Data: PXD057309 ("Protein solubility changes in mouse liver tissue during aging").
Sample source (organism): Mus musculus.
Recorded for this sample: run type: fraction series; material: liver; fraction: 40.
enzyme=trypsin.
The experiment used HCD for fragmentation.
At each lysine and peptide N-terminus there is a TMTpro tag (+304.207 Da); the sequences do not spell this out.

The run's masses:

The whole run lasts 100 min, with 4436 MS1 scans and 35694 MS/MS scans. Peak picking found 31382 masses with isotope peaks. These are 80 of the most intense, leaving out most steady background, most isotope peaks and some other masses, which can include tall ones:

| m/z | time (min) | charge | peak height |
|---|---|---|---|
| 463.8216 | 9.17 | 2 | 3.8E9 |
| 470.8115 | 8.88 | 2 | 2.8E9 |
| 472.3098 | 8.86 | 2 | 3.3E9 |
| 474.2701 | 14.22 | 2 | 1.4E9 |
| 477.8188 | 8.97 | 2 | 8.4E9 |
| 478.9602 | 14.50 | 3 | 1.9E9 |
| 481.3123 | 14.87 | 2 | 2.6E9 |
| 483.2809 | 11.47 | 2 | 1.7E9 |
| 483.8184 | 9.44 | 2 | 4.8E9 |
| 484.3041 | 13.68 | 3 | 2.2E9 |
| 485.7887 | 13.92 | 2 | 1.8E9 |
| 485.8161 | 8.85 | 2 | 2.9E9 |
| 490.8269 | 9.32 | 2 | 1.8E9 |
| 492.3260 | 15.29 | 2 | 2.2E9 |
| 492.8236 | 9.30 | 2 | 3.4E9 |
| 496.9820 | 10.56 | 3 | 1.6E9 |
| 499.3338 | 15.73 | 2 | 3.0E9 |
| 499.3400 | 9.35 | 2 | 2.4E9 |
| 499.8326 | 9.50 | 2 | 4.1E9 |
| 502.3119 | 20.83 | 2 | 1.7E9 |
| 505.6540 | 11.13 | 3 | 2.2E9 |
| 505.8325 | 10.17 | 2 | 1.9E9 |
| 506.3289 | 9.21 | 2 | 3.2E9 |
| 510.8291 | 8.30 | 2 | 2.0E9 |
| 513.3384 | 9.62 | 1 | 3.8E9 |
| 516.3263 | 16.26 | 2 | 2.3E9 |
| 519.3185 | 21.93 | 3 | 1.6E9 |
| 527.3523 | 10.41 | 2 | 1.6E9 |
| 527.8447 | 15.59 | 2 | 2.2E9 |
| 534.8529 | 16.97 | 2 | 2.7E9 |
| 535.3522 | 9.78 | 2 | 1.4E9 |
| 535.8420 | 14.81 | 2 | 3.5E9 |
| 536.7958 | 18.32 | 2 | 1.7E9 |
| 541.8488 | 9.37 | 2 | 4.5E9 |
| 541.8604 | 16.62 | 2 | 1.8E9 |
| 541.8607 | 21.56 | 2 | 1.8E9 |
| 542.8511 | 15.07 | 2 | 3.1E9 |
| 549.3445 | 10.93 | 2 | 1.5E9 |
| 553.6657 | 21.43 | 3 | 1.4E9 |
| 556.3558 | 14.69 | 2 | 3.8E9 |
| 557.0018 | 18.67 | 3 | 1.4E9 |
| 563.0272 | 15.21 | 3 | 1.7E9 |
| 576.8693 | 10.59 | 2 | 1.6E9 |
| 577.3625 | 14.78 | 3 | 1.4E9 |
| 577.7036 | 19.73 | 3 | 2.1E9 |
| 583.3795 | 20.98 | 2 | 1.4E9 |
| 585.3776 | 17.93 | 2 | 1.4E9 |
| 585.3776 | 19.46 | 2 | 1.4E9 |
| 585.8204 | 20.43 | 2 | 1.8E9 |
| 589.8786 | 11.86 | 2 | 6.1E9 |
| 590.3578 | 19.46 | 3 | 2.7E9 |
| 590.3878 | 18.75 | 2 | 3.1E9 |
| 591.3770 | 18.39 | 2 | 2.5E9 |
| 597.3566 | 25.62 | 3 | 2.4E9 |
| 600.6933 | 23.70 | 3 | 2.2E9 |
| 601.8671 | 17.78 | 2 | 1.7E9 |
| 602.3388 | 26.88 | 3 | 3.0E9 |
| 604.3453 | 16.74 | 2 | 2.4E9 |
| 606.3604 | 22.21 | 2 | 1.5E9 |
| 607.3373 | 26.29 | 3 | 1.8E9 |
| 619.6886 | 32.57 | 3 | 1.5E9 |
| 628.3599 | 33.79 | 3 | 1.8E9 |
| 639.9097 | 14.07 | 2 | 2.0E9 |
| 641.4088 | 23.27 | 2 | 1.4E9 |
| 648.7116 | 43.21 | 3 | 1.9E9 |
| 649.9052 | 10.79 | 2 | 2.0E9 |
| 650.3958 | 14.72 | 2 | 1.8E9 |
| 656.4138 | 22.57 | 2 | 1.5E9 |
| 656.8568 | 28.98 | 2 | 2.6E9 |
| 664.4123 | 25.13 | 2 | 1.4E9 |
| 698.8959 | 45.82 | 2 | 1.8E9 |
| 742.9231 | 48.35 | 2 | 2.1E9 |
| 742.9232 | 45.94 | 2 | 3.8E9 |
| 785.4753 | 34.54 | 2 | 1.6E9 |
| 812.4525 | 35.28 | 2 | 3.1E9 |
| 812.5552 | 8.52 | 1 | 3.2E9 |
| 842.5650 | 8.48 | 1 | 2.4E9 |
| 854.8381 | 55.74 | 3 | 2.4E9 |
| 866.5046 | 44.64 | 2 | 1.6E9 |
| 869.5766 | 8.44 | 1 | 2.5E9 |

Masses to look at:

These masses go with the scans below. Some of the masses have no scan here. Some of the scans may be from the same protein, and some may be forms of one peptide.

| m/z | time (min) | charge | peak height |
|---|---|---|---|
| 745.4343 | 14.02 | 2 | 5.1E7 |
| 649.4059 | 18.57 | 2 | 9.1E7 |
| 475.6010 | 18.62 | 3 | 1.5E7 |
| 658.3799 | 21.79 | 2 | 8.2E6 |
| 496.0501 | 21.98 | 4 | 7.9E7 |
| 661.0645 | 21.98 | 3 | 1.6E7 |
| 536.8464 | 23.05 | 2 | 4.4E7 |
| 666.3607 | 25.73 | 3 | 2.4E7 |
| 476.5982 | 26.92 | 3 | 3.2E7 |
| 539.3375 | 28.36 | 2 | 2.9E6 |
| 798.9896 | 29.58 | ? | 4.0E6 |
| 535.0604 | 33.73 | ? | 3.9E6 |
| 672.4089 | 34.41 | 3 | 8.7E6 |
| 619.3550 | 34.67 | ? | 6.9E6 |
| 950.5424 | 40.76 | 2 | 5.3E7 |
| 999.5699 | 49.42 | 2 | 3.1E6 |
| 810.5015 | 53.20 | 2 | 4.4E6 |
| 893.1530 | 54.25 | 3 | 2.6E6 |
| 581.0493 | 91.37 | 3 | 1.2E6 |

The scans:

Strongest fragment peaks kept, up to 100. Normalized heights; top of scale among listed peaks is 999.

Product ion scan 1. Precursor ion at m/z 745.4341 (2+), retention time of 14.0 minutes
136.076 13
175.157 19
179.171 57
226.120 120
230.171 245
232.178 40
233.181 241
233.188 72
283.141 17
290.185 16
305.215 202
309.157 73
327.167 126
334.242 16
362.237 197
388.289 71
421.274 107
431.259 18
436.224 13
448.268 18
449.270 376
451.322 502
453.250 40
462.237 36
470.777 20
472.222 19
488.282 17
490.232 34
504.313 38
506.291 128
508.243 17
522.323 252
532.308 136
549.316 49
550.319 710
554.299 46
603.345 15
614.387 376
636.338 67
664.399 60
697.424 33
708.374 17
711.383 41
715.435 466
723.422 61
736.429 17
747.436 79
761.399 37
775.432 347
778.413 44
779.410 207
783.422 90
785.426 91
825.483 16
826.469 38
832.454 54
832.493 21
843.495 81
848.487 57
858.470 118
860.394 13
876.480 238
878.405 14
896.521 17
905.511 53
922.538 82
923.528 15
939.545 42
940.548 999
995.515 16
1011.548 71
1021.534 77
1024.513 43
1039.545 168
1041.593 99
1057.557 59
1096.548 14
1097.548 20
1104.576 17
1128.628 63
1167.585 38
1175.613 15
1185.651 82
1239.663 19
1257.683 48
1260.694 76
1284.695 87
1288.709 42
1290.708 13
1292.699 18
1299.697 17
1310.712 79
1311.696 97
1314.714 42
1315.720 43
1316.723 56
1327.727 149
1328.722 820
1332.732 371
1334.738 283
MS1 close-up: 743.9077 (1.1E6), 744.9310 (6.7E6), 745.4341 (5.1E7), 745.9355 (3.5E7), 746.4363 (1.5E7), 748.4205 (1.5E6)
Explained peaks: 451.32 [y1 +K], 614.39 [y2 +Y], 715.44 [y3 +T], 843.50 [y4 +Q], 940.55 [y5 +P], 470.78 [y5++], 1041.59 [y6 +T], 1128.63 [y7 +S], 362.24 [b1 +G], 449.27 [b2 +S], 550.32 [b3 +T], 775.43 [b5 +PQ], 876.48 [b6 +T], 1039.55 [b7 +Y], 697.42 [y3-H2O], 825.48 [y4-H2O], 826.47 [y4-NH3], 922.54 [y5-H2O], 923.53 [y5-NH3], 431.26 [b2-H2O], 532.31 [b3-H2O], 858.47 [b6-H2O], 1021.53 [b7-H2O], 334.24 [a1], 421.27 [a2], 522.32 [a3], 747.44 [a5], 848.49 [a6], 1011.55 [a7], 736.43 [precursor-H2O++], 226.12 [int(PQ)], 309.16 [int(TPQ-H2O)], 327.17 [int(TPQ)], 490.23 [int(PQTY)], 136.08 [imm. Y], 305.22 [cleaved tag]
Proposed sequence: GSTPQTYK
Estimated confidence: confident

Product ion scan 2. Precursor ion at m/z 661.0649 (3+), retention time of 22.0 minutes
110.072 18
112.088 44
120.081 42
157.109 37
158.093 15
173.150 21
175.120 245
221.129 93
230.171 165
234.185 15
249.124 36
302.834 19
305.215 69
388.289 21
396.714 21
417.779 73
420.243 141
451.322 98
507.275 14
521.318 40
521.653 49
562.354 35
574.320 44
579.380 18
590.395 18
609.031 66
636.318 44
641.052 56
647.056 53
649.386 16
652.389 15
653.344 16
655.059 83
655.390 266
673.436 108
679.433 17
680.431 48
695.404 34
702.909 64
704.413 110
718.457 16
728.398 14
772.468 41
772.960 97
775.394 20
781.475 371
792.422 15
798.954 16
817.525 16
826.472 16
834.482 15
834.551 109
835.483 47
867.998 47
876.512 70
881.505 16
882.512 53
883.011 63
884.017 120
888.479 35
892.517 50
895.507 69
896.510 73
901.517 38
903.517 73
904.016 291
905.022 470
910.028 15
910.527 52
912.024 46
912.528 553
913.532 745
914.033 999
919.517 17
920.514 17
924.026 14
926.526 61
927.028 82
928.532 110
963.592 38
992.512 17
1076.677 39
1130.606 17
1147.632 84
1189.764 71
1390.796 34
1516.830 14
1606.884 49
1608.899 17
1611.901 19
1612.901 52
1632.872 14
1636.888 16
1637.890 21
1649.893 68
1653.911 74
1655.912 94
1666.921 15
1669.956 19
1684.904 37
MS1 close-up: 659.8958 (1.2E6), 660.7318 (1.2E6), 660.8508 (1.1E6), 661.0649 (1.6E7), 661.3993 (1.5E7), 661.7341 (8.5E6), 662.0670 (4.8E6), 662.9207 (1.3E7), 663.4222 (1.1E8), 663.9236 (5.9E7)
Explained peaks: 175.12 [y1 +R], 834.55 [y4 +VQK], 417.78 [y4++], 963.59 [y5 +E], 1076.68 [y6 +L], 1189.76 [y7 +L], 673.44 [y8++ +R], 781.48 [y10++ +SE], 521.32 [y10+++], 420.24 [b1 +D], 507.28 [b2 +S], 636.32 [b3 +E], 792.42 [b4 +R], 396.71 [b4++], 1147.63 [b7 +LLE], 574.32 [b7++], 157.11 [y1-H2O], 158.09 [y1-NH3], 590.40 [y2-NH3], 718.46 [y3-NH3], 817.53 [y4-NH3], 772.47 [y10-H2O++], 772.96 [y10-NH3++], 775.39 [b4-NH3], 888.48 [b5-NH3], 1130.61 [b7-NH3], 655.06 [precursor-H2O+++], 655.39 [precursor-NH3+++], 112.09 [imm. R-NH3], 305.22 [cleaved tag], 521.65 [y10+++ isotope]
Proposed sequence: DSERLLEVQKR
Estimated confidence: confident

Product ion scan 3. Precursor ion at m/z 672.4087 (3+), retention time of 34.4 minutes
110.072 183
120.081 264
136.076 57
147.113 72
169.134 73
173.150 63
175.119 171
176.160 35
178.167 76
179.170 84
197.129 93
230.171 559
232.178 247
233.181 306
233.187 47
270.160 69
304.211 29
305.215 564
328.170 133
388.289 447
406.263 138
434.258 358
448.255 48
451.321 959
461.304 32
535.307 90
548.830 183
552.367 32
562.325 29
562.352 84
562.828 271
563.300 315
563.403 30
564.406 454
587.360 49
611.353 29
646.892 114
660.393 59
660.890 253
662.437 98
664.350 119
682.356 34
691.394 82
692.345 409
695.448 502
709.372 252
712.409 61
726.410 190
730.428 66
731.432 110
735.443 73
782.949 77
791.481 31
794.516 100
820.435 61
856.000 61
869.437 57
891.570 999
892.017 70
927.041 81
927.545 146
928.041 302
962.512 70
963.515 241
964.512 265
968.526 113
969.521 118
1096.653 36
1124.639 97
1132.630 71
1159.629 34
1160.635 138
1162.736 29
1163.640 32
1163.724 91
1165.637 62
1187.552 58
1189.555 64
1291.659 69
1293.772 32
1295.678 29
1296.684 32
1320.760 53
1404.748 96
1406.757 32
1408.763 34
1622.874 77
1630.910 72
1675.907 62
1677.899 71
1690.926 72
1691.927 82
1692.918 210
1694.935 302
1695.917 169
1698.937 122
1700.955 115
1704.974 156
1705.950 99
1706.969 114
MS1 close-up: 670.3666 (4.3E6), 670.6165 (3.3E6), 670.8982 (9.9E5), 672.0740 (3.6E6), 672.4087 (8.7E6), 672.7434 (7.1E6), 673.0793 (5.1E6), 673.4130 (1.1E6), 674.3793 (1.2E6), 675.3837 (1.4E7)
Explained peaks: 451.32 [y1 +K], 564.41 [y2 +L], 695.45 [y3 +M], 794.52 [y4 +V], 891.57 [y5 +P], 662.44 [y6++ +K], 791.48 [y8++ +EE], 434.26 [b1 +E], 563.30 [b2 +E], 692.35 [b3 +E], 1124.64 [b4 +K], 562.83 [b4++], 611.35 [b5++ +P], 1320.76 [b6 +V], 660.89 [b6++], 726.41 [b7++ +M], 782.95 [b8++ +L], 406.26 [a1], 535.31 [a2], 664.35 [a3], 1096.65 [a4], 328.17 [int(PVM)], 691.39 [int(EEK)], 305.22 [cleaved tag]
Proposed sequence: EEEKPVMLK
Estimated confidence: confident

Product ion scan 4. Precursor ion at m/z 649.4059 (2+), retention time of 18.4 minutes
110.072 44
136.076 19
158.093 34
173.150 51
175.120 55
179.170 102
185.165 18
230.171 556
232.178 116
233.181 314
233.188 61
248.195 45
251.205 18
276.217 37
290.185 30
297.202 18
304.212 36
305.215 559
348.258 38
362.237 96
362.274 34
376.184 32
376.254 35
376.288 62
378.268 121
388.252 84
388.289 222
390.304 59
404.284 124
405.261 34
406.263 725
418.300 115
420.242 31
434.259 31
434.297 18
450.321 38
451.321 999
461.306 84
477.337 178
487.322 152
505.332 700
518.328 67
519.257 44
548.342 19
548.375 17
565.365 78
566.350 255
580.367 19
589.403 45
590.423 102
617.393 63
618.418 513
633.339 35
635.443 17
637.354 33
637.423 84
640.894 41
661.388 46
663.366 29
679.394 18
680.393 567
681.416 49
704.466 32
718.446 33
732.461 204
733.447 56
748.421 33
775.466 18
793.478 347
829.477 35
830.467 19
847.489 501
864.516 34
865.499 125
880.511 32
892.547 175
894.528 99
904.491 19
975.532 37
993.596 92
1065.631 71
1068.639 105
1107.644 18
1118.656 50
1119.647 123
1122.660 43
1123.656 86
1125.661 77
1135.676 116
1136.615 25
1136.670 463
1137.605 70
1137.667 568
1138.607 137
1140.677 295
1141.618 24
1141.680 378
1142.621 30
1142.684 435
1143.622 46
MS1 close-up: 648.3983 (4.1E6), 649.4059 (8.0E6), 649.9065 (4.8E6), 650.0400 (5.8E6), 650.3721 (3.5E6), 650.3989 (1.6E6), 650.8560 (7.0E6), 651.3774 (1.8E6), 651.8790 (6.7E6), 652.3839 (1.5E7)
Explained peaks: 451.32 [y1 +K], 580.37 [y2 +E], 681.42 [y3 +T], 894.53 [y6 +GGV], 404.28 [b1 +V], 461.31 [b2 +G], 518.33 [b3 +G], 617.39 [b4 +V], 718.45 [b5 +T], 847.49 [b6 +E], 434.30 [y1-NH3], 829.48 [b6-H2O], 376.29 [a1], 589.40 [a4], 640.89 [precursor-NH3++], 305.22 [cleaved tag]
Proposed sequence: VGGVTEK
Estimated confidence: fairly confident

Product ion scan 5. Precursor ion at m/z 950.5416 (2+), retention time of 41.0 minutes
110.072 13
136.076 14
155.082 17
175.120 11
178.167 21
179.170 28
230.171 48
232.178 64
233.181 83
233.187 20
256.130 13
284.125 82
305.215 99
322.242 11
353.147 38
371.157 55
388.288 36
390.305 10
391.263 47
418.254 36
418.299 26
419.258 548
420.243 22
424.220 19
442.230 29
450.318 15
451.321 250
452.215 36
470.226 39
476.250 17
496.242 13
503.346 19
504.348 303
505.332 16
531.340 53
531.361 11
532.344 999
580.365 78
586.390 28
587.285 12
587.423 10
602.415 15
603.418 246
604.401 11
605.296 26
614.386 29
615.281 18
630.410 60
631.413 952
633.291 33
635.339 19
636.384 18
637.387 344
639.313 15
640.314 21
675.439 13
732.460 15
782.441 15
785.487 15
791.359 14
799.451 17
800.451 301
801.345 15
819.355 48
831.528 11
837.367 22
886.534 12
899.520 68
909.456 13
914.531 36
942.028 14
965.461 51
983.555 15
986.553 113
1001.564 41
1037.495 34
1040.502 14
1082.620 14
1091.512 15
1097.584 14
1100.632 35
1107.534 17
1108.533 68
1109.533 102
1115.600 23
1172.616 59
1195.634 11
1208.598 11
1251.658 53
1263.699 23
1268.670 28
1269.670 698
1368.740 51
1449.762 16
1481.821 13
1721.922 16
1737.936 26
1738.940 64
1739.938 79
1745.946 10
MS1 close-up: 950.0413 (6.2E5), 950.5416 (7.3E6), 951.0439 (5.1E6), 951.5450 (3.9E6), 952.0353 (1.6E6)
Explained peaks: 451.32 [y1 +K], 580.37 [y2 +E], 637.39 [y3 +G], 800.45 [y4 +Y], 899.52 [y5 +V], 986.55 [y6 +S], 1115.60 [y7 +E], 1172.62 [y8 +G], 1269.67 [y9 +P], 635.34 [y9++], 1368.74 [y10 +V], 1481.82 [y11 +L], 419.26 [b1 +N], 532.34 [b2 +L], 631.41 [b3 +V], 785.49 [b5 +PG], 914.53 [b6 +E], 1001.56 [b7 +S], 1100.63 [b8 +V], 1263.70 [b9 +Y], 1449.76 [b11 +GE], 782.44 [y4-H2O], 1097.58 [y7-H2O], 1251.66 [y9-H2O], 614.39 [b3-NH3], 983.56 [b7-H2O], 1082.62 [b8-H2O], 391.26 [a1], 504.35 [a2], 603.42 [a3], 886.53 [a6], 942.03 [precursor-NH3++], 155.08 [int(PG)], 284.13 [int(PGE)], 371.16 [int(PGES)], 470.23 [int(PGESV)], 633.29 [int(PGESVY)], 136.08 [imm. Y], 305.22 [cleaved tag]
Proposed sequence: NLVPGESVYGEK
Estimated confidence: confident

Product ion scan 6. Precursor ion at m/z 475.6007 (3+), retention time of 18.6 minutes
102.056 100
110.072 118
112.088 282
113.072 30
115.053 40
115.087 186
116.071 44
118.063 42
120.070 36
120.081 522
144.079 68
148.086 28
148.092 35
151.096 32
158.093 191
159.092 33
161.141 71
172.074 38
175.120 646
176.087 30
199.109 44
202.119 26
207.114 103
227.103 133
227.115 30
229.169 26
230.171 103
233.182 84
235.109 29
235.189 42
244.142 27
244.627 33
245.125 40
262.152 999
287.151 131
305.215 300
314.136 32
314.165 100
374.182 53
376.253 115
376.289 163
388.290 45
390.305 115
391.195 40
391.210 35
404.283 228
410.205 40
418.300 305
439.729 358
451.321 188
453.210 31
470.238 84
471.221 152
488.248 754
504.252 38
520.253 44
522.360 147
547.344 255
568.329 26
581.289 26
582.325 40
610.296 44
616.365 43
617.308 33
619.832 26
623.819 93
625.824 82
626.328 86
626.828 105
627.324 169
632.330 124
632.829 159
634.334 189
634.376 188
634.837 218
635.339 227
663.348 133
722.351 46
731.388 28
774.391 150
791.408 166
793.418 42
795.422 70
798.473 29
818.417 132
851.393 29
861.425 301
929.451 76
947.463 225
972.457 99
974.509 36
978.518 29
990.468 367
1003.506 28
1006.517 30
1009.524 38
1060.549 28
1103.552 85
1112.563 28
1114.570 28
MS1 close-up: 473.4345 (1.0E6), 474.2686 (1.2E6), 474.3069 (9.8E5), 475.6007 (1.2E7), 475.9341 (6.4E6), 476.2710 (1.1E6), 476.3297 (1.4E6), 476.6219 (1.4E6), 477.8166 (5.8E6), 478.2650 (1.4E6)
Explained peaks: 175.12 [y1 +R], 262.15 [y2 +S], 391.20 [y3 +E], 488.25 [y4 +P], 244.63 [y4++], 439.73 [y7++ +SFR], 504.25 [y8++ +E], 418.30 [b1 +L], 547.34 [b2 +E], 634.38 [b3 +S], 582.33 [b7++], 158.09 [y1-NH3], 244.14 [y2-H2O], 245.13 [y2-NH3], 470.24 [y4-H2O], 471.22 [y4-NH3], 627.32 [y5-NH3], 314.17 [y5-NH3++], 774.39 [y6-NH3], 861.43 [y7-NH3], 990.47 [y8-NH3], 616.37 [b3-H2O], 390.31 [a1], 199.11 [int(PE-CO)], 207.11 [int(SF-CO)], 227.10 [int(PE)], 235.11 [int(SF)], 314.14 [int(PES)], 391.21 [int(SFR)], 520.25 [int(ESFR)], 102.06 [imm. E], 112.09 [imm. R-NH3], 120.08 [imm. F], 305.22 [cleaved tag]
Proposed sequence: LESFRPESR
Estimated confidence: confident

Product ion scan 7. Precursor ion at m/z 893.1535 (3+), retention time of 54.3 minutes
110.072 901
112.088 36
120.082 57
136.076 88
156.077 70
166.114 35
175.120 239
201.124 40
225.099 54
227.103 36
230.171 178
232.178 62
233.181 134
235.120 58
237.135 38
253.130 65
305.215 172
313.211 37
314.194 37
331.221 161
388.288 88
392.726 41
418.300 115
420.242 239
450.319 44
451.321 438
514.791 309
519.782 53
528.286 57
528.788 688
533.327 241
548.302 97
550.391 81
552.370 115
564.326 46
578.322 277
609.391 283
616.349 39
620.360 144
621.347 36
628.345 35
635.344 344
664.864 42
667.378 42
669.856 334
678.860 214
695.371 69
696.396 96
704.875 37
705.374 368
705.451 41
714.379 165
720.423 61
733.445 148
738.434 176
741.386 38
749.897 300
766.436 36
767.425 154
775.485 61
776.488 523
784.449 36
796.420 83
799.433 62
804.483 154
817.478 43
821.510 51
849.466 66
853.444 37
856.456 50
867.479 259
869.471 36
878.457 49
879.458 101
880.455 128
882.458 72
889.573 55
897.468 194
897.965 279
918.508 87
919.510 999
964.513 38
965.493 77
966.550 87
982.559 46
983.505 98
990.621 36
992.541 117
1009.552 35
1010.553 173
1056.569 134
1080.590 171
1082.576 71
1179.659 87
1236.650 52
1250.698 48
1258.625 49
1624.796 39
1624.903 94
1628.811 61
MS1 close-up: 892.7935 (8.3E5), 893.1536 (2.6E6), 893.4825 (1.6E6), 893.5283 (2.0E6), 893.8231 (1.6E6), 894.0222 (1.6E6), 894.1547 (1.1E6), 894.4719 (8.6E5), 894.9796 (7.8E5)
Explained peaks: 451.32 [y1 +K], 552.37 [y2 +T], 609.39 [y3 +G], 738.43 [y4 +E], 867.48 [y5 +E], 966.55 [y6 +V], 1080.59 [y7 +N], 1179.66 [y8 +V], 1250.70 [y9 +A], 418.30 [b1 +I], 533.33 [b2 +D], 620.36 [b3 +S], 733.45 [b4 +I], 804.48 [b5 +A], 919.51 [b6 +D], 1056.57 [b7 +H], 528.79 [b7++], 578.32 [b8++ +V], 635.34 [b9++ +N], 678.86 [b10++ +S], 714.38 [b11++ +A], 749.90 [b12++ +A], 799.43 [b13++ +V], 856.46 [b14++ +N], 720.42 [y4-H2O], 849.47 [y5-H2O], 519.78 [b7-H2O++], 669.86 [b10-H2O++], 705.37 [b11-H2O++], 741.39 [b12-NH3++], 897.47 [b15-NH3++], 705.45 [a4], 201.12 [int(SI)], 237.14 [int(HV)], 110.07 [imm. H], 305.22 [cleaved tag], 897.97 [b15-NH3++ isotope]
Proposed sequence: IDSIADHVNSAAVNVEEGTK
Estimated confidence: confident
Probably mixed in: DQFTTLPEVK [z=2] - 548.30 [b2], 550.39 [y2], 695.37 [b3], 776.49 [y4], 796.42 [b4], 889.57 [y5], 990.62 [y6], 1010.55 [b6], 1236.65 [b8]

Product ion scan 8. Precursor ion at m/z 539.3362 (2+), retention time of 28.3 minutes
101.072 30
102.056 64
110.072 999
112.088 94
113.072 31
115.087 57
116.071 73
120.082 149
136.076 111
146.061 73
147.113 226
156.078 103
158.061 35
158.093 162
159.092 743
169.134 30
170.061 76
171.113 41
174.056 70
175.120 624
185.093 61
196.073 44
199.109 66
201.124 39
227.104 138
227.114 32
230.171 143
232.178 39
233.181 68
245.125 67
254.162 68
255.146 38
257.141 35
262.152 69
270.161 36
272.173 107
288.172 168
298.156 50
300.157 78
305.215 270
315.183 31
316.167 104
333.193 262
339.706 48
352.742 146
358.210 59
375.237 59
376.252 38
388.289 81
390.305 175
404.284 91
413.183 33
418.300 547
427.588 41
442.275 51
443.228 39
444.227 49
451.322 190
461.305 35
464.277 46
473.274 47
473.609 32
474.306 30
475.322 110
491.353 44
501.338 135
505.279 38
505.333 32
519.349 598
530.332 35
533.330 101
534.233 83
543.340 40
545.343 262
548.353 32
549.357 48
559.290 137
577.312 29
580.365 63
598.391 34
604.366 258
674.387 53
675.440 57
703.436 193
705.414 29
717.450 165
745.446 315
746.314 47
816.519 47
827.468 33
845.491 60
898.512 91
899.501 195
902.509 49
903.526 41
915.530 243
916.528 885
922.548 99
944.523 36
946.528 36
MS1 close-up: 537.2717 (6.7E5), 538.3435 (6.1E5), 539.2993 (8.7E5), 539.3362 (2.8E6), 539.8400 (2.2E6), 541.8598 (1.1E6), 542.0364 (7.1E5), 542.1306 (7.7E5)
Explained peaks: 175.12 [y1 +R], 262.15 [y2 +S], 375.24 [y3 +L], 474.31 [y4 +V], 545.34 [y5 +A], 674.39 [y6 +E], 404.28 [b1 +V], 533.33 [b2 +E], 604.37 [b3 +A], 703.44 [b4 +V], 816.52 [b5 +L], 158.09 [y1-NH3], 245.13 [y2-NH3], 358.21 [y3-NH3], 505.33 [a2], 675.44 [a4], 530.33 [precursor-H2O++], 102.06 [imm. E], 112.09 [imm. R-NH3], 305.22 [cleaved tag]
Proposed sequence: VEAVLSR
Estimated confidence: confident

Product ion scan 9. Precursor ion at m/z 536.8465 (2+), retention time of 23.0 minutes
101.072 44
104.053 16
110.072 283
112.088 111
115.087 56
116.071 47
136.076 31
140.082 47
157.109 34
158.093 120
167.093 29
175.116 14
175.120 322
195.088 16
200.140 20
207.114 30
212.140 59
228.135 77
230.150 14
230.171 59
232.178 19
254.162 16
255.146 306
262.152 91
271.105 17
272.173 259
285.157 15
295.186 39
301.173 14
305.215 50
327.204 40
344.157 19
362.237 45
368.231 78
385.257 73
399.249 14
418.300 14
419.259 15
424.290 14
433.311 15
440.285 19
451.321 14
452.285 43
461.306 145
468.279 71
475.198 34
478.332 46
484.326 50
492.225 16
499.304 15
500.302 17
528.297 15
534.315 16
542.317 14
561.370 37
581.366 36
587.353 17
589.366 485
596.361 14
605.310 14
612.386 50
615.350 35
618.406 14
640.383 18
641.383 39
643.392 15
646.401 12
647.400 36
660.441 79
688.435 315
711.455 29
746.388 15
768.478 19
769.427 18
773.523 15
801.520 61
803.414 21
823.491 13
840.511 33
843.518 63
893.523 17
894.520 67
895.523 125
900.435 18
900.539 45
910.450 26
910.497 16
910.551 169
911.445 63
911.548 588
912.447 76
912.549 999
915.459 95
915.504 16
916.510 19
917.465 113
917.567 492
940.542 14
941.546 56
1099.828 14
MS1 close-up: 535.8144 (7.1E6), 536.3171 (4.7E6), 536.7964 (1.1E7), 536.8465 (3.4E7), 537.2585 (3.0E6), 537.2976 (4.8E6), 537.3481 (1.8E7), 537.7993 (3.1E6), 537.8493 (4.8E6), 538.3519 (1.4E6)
Explained peaks: 175.12 [y1 +R], 272.17 [y2 +P], 385.26 [y3 +L], 484.33 [y4 +V], 612.39 [y5 +Q], 711.46 [y6 +V], 362.24 [b1 +G], 461.31 [b2 +V], 589.37 [b3 +Q], 688.44 [b4 +V], 801.52 [b5 +L], 157.11 [y1-H2O], 158.09 [y1-NH3], 254.16 [y2-H2O], 255.15 [y2-NH3], 368.23 [y3-NH3], 433.31 [a2], 561.37 [a3], 660.44 [a4], 773.52 [a5], 327.20 [int(VQV)], 101.07 [imm. Q], 112.09 [imm. R-NH3], 305.22 [cleaved tag]
Proposed sequence: GVQVLPR
Estimated confidence: confident

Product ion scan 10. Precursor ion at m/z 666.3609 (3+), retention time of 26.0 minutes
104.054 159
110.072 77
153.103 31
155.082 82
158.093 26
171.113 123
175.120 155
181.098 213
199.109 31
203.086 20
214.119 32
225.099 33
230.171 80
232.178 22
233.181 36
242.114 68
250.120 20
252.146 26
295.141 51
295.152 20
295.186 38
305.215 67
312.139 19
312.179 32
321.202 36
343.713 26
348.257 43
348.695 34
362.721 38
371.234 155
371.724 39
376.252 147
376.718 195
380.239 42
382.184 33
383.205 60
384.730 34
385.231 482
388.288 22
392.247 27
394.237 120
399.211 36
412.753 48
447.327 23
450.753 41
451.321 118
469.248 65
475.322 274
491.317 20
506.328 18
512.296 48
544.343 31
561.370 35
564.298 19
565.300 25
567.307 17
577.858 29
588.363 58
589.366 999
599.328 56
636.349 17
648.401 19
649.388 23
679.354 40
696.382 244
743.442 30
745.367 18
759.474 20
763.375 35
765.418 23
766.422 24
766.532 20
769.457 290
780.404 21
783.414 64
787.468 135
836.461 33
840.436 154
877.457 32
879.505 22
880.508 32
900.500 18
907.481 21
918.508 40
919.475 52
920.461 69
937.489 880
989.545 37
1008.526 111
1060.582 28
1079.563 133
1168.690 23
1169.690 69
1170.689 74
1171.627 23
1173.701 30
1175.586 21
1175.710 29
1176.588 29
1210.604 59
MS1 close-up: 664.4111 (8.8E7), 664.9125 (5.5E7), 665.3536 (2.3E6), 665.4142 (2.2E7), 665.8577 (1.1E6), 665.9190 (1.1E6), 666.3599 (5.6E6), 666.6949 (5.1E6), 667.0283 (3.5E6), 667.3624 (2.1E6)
Explained peaks: 175.12 [y1 +R], 312.18 [y2 +H], 399.21 [y3 +S], 512.30 [y4 +L], 599.33 [y5 +S], 696.38 [y6 +P], 348.70 [y6++], 783.41 [y7 +S], 840.44 [y8 +G], 937.49 [y9 +P], 469.25 [y9++], 1008.53 [y10 +A], 1079.56 [y11 +A], 1210.60 [y12 +M], 376.25 [b1 +A], 475.32 [b2 +V], 589.37 [b3 +N], 787.47 [b5 +PT], 918.51 [b6 +M], 989.55 [b7 +A], 1060.58 [b8 +A], 158.09 [y1-NH3], 295.15 [y2-NH3], 382.18 [y3-NH3], 679.35 [y6-NH3], 383.21 [y7-H2O++], 919.48 [y9-H2O], 920.46 [y9-NH3], 769.46 [b5-H2O], 900.50 [b6-H2O], 348.26 [a1], 447.33 [a2], 561.37 [a3], 759.47 [a5], 155.08 [int(PG)], 171.11 [int(PT-CO)], 181.10 [int(PT-H2O)], 199.11 [int(PT)], 203.09 [int(MA)], 214.12 [int(VN)], 225.10 [int(SH)], 242.11 [int(PGS)], 104.05 [imm. M], 110.07 [imm. H], 305.22 [cleaved tag]
Proposed sequence: AVNPTMAAPGSPSLSHR
Estimated confidence: confident

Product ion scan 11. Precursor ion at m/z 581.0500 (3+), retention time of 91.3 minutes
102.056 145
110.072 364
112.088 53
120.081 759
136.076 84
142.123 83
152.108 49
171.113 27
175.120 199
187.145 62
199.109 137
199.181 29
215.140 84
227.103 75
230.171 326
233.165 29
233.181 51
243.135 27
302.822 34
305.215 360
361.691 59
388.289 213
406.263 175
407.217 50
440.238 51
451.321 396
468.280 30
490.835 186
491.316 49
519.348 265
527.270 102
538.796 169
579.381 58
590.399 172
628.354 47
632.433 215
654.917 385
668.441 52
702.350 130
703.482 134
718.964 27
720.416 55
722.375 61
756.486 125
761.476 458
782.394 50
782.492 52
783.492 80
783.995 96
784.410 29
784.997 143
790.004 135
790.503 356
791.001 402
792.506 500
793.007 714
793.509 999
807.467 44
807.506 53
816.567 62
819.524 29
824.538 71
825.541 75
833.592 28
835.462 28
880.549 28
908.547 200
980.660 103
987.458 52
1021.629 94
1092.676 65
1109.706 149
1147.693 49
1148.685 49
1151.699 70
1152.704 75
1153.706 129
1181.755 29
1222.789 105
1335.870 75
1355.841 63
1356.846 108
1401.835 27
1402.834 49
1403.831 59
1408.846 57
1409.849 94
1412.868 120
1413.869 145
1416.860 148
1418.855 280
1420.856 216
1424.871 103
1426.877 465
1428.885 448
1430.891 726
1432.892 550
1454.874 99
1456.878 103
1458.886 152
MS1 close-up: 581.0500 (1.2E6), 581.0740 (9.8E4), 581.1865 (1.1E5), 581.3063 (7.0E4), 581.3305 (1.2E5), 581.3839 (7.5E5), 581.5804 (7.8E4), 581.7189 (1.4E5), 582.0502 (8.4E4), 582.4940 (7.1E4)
Explained peaks: 451.32 [y1 +K], 980.66 [y3 +KP], 490.84 [y3++], 1109.71 [y4 +E], 1222.79 [y5 +L], 1335.87 [y6 +L], 668.44 [y6++], 406.26 [b1 +T], 519.35 [b2 +L], 632.43 [b3 +L], 761.48 [b4 +E], 1092.68 [y4-NH3], 102.06 [imm. E], 305.22 [cleaved tag]
Proposed sequence: TLLEKPK
Estimated confidence: fairly confident

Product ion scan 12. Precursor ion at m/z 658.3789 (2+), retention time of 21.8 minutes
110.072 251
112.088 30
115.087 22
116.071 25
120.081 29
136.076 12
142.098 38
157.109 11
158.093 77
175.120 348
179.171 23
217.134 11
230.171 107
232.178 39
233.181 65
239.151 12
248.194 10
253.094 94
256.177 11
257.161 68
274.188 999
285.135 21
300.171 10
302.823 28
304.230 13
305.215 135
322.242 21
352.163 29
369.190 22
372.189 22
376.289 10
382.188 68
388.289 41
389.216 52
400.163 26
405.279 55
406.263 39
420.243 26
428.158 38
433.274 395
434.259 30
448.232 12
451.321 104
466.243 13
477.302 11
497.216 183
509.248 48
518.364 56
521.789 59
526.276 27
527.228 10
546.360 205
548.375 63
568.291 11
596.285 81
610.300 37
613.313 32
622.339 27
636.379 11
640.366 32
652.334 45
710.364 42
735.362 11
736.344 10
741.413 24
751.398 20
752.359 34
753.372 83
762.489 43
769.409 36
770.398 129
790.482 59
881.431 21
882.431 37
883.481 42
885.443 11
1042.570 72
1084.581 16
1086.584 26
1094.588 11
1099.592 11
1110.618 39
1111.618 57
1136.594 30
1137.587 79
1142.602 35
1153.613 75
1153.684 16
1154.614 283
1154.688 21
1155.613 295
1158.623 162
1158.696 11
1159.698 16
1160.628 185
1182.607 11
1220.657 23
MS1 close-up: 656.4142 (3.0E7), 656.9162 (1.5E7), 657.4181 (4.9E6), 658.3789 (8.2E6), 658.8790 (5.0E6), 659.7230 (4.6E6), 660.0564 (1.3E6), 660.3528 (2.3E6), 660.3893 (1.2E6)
Explained peaks: 175.12 [y1 +R], 274.19 [y2 +V], 389.22 [y3 +D], 526.28 [y4 +H], 770.40 [y6 +PF], 883.48 [y7 +I], 433.27 [b1 +Q], 546.36 [b2 +I], 790.48 [b4 +PF], 1042.57 [b6 +HD], 521.79 [b6++], 157.11 [y1-H2O], 158.09 [y1-NH3], 256.18 [y2-H2O], 257.16 [y2-NH3], 372.19 [y3-NH3], 509.25 [y4-NH3], 753.37 [y6-NH3], 405.28 [a1], 518.36 [a2], 762.49 [a4], 253.09 [int(HD)], 285.14 [int(FH)], 352.16 [int(HDV)], 382.19 [int(PFH)], 400.16 [int(FHD)], 497.22 [int(PFHD)], 596.29 [int(PFHDV)], 110.07 [imm. H], 112.09 [imm. R-NH3], 120.08 [imm. F], 305.22 [cleaved tag]
Proposed sequence: QIPFHDVR
Estimated confidence: confident

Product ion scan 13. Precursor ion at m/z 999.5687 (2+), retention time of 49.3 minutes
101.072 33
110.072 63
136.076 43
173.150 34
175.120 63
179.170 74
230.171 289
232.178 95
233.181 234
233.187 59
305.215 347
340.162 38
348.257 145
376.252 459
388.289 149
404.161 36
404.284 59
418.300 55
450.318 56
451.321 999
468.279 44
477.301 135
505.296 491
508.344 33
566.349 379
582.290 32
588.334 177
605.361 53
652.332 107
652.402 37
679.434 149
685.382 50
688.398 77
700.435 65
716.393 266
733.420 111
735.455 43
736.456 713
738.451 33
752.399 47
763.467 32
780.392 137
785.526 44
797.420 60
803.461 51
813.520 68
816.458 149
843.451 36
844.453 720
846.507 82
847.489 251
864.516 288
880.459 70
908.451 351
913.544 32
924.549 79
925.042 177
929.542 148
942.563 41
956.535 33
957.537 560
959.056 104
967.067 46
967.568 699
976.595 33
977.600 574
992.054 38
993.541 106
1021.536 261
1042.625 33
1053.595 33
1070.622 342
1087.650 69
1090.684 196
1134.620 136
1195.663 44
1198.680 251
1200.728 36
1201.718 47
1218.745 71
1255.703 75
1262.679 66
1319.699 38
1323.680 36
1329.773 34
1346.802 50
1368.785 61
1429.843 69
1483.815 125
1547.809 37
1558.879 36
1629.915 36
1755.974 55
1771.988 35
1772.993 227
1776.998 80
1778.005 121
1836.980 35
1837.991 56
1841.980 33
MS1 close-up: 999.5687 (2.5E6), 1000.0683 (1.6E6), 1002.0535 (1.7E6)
Explained peaks: 451.32 [y1 +K], 566.35 [y2 +D], 679.43 [y3 +L], 736.46 [y4 +G], 864.52 [y5 +Q], 977.60 [y6 +L], 1090.68 [y7 +I], 1218.75 [y8 +Q], 1346.80 [y9 +Q], 376.25 [b1 +A], 505.30 [b2 +E], 652.33 [b3 +M[Oxidation]], 780.39 [b4 +Q], 908.45 [b5 +Q], 1021.54 [b6 +I], 1134.62 [b7 +L], 1262.68 [b8 +Q], 1319.70 [b9 +G], 1547.81 [b11 +LD], 846.51 [y5-H2O], 847.49 [y5-NH3], 1200.73 [y8-H2O], 1201.72 [y8-NH3], 1329.77 [y9-NH3], 1429.84 [y10-CH4SO], 1558.88 [y11-CH4SO], 588.33 [b3-CH4SO], 716.39 [b4-CH4SO], 844.45 [b5-CH4SO], 957.54 [b6-CH4SO], 1070.62 [b7-CH4SO], 1198.68 [b8-CH4SO], 1255.70 [b9-CH4SO], 1368.79 [b10-CH4SO], 1483.82 [b11-CH4SO], 348.26 [a1], 477.30 [a2], 752.40 [a4], 880.46 [a5], 993.54 [a6], 967.57 [precursor-CH4SO++], 404.16 [int(M[Oxidation]QQ)], 101.07 [imm. Q], 305.22 [cleaved tag]
Proposed sequence: AEM[Oxidation]QQILQGLDK
Estimated confidence: confident

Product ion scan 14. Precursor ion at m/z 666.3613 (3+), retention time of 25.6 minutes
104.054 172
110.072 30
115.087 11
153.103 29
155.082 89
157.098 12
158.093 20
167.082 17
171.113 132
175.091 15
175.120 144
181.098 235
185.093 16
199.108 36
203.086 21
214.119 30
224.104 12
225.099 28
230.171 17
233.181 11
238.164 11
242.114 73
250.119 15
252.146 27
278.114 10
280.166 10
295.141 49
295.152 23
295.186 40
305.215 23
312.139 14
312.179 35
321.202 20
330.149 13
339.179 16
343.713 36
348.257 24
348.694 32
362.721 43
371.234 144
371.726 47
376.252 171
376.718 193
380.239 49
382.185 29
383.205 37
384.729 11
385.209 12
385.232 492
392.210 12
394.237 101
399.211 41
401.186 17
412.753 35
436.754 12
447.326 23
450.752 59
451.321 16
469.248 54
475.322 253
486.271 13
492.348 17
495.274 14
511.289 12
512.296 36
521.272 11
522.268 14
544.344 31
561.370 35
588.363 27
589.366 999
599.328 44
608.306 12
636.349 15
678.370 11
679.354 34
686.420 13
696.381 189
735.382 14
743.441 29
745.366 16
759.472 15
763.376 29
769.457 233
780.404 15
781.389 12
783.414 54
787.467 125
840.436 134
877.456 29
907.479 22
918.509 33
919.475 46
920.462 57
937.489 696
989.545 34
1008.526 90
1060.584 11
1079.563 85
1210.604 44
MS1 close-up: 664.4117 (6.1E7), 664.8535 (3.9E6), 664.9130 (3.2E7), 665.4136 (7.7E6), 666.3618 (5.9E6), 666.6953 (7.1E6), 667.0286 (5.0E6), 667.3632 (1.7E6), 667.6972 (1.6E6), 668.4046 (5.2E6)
The same precursor as scan 10 and at about the same time. Recurring here: scan 10's y6++, y7, y8, y9, y9++, y10, y11 and y12.
Explained peaks: 175.12 [y1 +R], 312.18 [y2 +H], 399.21 [y3 +S], 512.30 [y4 +L], 599.33 [y5 +S], 696.38 [y6 +P], 348.69 [y6++], 783.41 [y7 +S], 392.21 [y7++], 840.44 [y8 +G], 937.49 [y9 +P], 469.25 [y9++], 1008.53 [y10 +A], 1079.56 [y11 +A], 1210.60 [y12 +M], 376.25 [b1 +A], 475.32 [b2 +V], 589.37 [b3 +N], 686.42 [b4 +P], 787.47 [b5 +T], 918.51 [b6 +M], 989.55 [b7 +A], 1060.58 [b8 +A], 158.09 [y1-NH3], 295.15 [y2-NH3], 382.19 [y3-NH3], 495.27 [y4-NH3], 678.37 [y6-H2O], 679.35 [y6-NH3], 383.21 [y7-H2O++], 919.48 [y9-H2O], 920.46 [y9-NH3], 769.46 [b5-H2O], 348.26 [a1], 447.33 [a2], 561.37 [a3], 759.47 [a5], 155.08 [int(PG)], 157.10 [int(SP-CO)], 167.08 [int(SP-H2O)], 171.11 [int(PT-CO)], 175.09 [int(MA-CO)], 181.10 [int(PT-H2O)], 185.09 [int(SP)], 199.11 [int(PT)], 203.09 [int(MA)], 214.12 [int(VN)], 224.10 [int(PGS-H2O)], 225.10 [int(SH)], 242.11 [int(PGS)], 312.14 [int(PTM-H2O)], 330.15 [int(PTM)], 385.21 [int(SPSL)], 401.19 [int(PTMA)], 522.27 [int(PSLSH)], 104.05 [imm. M], 110.07 [imm. H], 305.22 [cleaved tag]
Proposed sequence: AVNPTMAAPGSPSLSHR
Estimated confidence: confident

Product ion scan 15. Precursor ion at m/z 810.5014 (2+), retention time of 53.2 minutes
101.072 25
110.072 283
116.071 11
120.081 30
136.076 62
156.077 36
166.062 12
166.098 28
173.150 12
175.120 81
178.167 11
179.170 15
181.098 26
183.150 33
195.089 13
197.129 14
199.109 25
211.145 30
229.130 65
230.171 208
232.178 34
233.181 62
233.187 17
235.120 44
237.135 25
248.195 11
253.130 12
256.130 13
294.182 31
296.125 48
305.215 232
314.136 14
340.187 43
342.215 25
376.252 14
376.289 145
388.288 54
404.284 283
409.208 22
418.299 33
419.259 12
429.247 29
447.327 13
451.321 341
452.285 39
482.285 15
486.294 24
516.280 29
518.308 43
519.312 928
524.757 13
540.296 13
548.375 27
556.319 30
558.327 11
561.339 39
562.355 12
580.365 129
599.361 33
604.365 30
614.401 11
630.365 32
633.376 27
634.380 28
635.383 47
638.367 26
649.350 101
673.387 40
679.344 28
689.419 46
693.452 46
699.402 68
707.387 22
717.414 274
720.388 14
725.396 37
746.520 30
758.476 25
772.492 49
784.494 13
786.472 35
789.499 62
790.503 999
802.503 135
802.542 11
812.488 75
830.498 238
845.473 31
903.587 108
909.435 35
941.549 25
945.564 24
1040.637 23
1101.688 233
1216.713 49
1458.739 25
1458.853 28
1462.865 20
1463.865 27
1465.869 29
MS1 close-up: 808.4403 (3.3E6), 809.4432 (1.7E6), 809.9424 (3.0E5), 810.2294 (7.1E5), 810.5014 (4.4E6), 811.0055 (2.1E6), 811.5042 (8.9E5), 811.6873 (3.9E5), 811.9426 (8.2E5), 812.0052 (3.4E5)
Explained peaks: 451.32 [y1 +K], 580.37 [y2 +E], 693.45 [y3 +L], 790.50 [y4 +P], 903.59 [y5 +I], 1101.69 [y7 +PT], 1216.71 [y8 +D], 404.28 [b1 +V], 519.31 [b2 +D], 717.41 [b4 +PT], 830.50 [b5 +I], 1040.64 [b7 +PL], 562.36 [y2-H2O], 772.49 [y4-H2O], 699.40 [b4-H2O], 812.49 [b5-H2O], 376.29 [a1], 689.42 [a4], 802.50 [a5], 181.10 [int(PT-H2O)], 183.15 [int(IP-CO)], 199.11 [int(PT)], 211.15 [int(IP)], 296.13 [int(DPT-H2O)], 314.14 [int(DPT)], 340.19 [int(PLE)], 305.22 [cleaved tag]
Proposed sequence: VDPTIPLEK
Estimated confidence: confident

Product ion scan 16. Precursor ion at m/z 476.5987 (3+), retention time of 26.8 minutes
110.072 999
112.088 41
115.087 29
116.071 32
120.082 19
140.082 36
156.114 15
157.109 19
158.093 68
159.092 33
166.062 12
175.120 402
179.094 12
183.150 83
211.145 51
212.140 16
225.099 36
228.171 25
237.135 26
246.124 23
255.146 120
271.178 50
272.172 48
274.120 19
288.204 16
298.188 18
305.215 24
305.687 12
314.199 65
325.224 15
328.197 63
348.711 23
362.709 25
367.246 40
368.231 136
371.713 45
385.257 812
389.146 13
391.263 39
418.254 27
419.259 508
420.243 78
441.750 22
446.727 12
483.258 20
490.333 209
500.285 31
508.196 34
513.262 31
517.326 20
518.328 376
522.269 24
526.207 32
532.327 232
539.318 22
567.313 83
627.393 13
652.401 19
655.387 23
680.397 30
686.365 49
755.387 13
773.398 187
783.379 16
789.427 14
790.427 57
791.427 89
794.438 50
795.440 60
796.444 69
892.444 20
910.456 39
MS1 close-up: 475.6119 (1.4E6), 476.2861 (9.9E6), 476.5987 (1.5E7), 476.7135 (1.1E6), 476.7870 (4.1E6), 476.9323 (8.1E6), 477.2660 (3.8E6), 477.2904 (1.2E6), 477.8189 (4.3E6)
Explained peaks: 175.12 [y1 +R], 288.20 [y2 +L], 385.26 [y3 +P], 500.29 [y4 +D], 686.37 [y5 +W], 773.40 [y6 +S], 910.46 [y7 +H], 419.26 [b1 +N], 518.33 [b2 +V], 655.39 [b3 +H], 328.20 [b3++], 371.71 [b4++ +S], 522.27 [b6++ +WD], 157.11 [y1-H2O], 158.09 [y1-NH3], 271.18 [y2-NH3], 367.25 [y3-H2O], 368.23 [y3-NH3], 483.26 [y4-NH3], 755.39 [y6-H2O], 892.44 [y7-H2O], 446.73 [y7-H2O++], 362.71 [b4-H2O++], 513.26 [b6-H2O++], 391.26 [a1], 490.33 [a2], 627.39 [a3], 183.15 [int(PL-CO)], 211.15 [int(PL)], 225.10 [int(HS)], 237.14 [int(VH)], 246.12 [int(SW-CO)], 274.12 [int(SW)], 389.15 [int(SWD)], 526.21 [int(HSWD)], 110.07 [imm. H], 112.09 [imm. R-NH3], 159.09 [imm. W], 305.22 [cleaved tag]
Proposed sequence: NVHSWDPLR
Estimated confidence: confident

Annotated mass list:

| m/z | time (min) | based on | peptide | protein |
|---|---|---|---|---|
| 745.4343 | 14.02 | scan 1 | GSTPQTYK | Ighm |
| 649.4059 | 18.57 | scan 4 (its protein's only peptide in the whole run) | VGGVTEK | Eapp (rests on one peptide) |
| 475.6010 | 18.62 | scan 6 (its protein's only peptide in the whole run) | LESFRPESR | Pald1 (rests on one peptide) |
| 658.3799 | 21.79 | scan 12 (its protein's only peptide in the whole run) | QIPFHDVR | Fmr1 (rests on one peptide) |
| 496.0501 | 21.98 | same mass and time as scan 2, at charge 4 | DSERLLEVQKR | Asl |
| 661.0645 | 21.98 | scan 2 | DSERLLEVQKR | Asl |
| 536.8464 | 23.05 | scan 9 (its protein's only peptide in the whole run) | GVQVLPR | Gphn (rests on one peptide) |
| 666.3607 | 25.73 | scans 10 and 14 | AVNPTMAAPGSPSLSHR | Tns1 |
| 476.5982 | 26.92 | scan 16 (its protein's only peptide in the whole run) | NVHSWDPLR | Nlrx1 (rests on one peptide) |
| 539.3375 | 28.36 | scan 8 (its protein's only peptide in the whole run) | VEAVLSR | Emilin1 (or a close relative) (rests on one peptide) |
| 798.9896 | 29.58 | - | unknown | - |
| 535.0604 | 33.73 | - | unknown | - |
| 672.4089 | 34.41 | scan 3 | EEEKPVMLK | Itpr1 |
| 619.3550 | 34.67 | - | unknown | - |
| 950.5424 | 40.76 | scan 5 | NLVPGESVYGEK | Fbl |
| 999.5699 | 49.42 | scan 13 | AEM[Oxidation]QQILQGLDK | Asl |
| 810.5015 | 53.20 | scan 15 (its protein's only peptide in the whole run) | VDPTIPLEK | Shb (rests on one peptide) |
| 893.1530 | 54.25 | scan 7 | IDSIADHVNSAAVNVEEGTK | Stx17 |
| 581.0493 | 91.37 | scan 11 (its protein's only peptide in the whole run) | TLLEKPK | Casp7 (rests on one peptide) |

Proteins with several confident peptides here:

- Scans 2 and 13: 2 peptides of Argininosuccinate lyase (Asl, Q91YI0). These scans cover residues 58-69 and 183-193 of its 464 residues.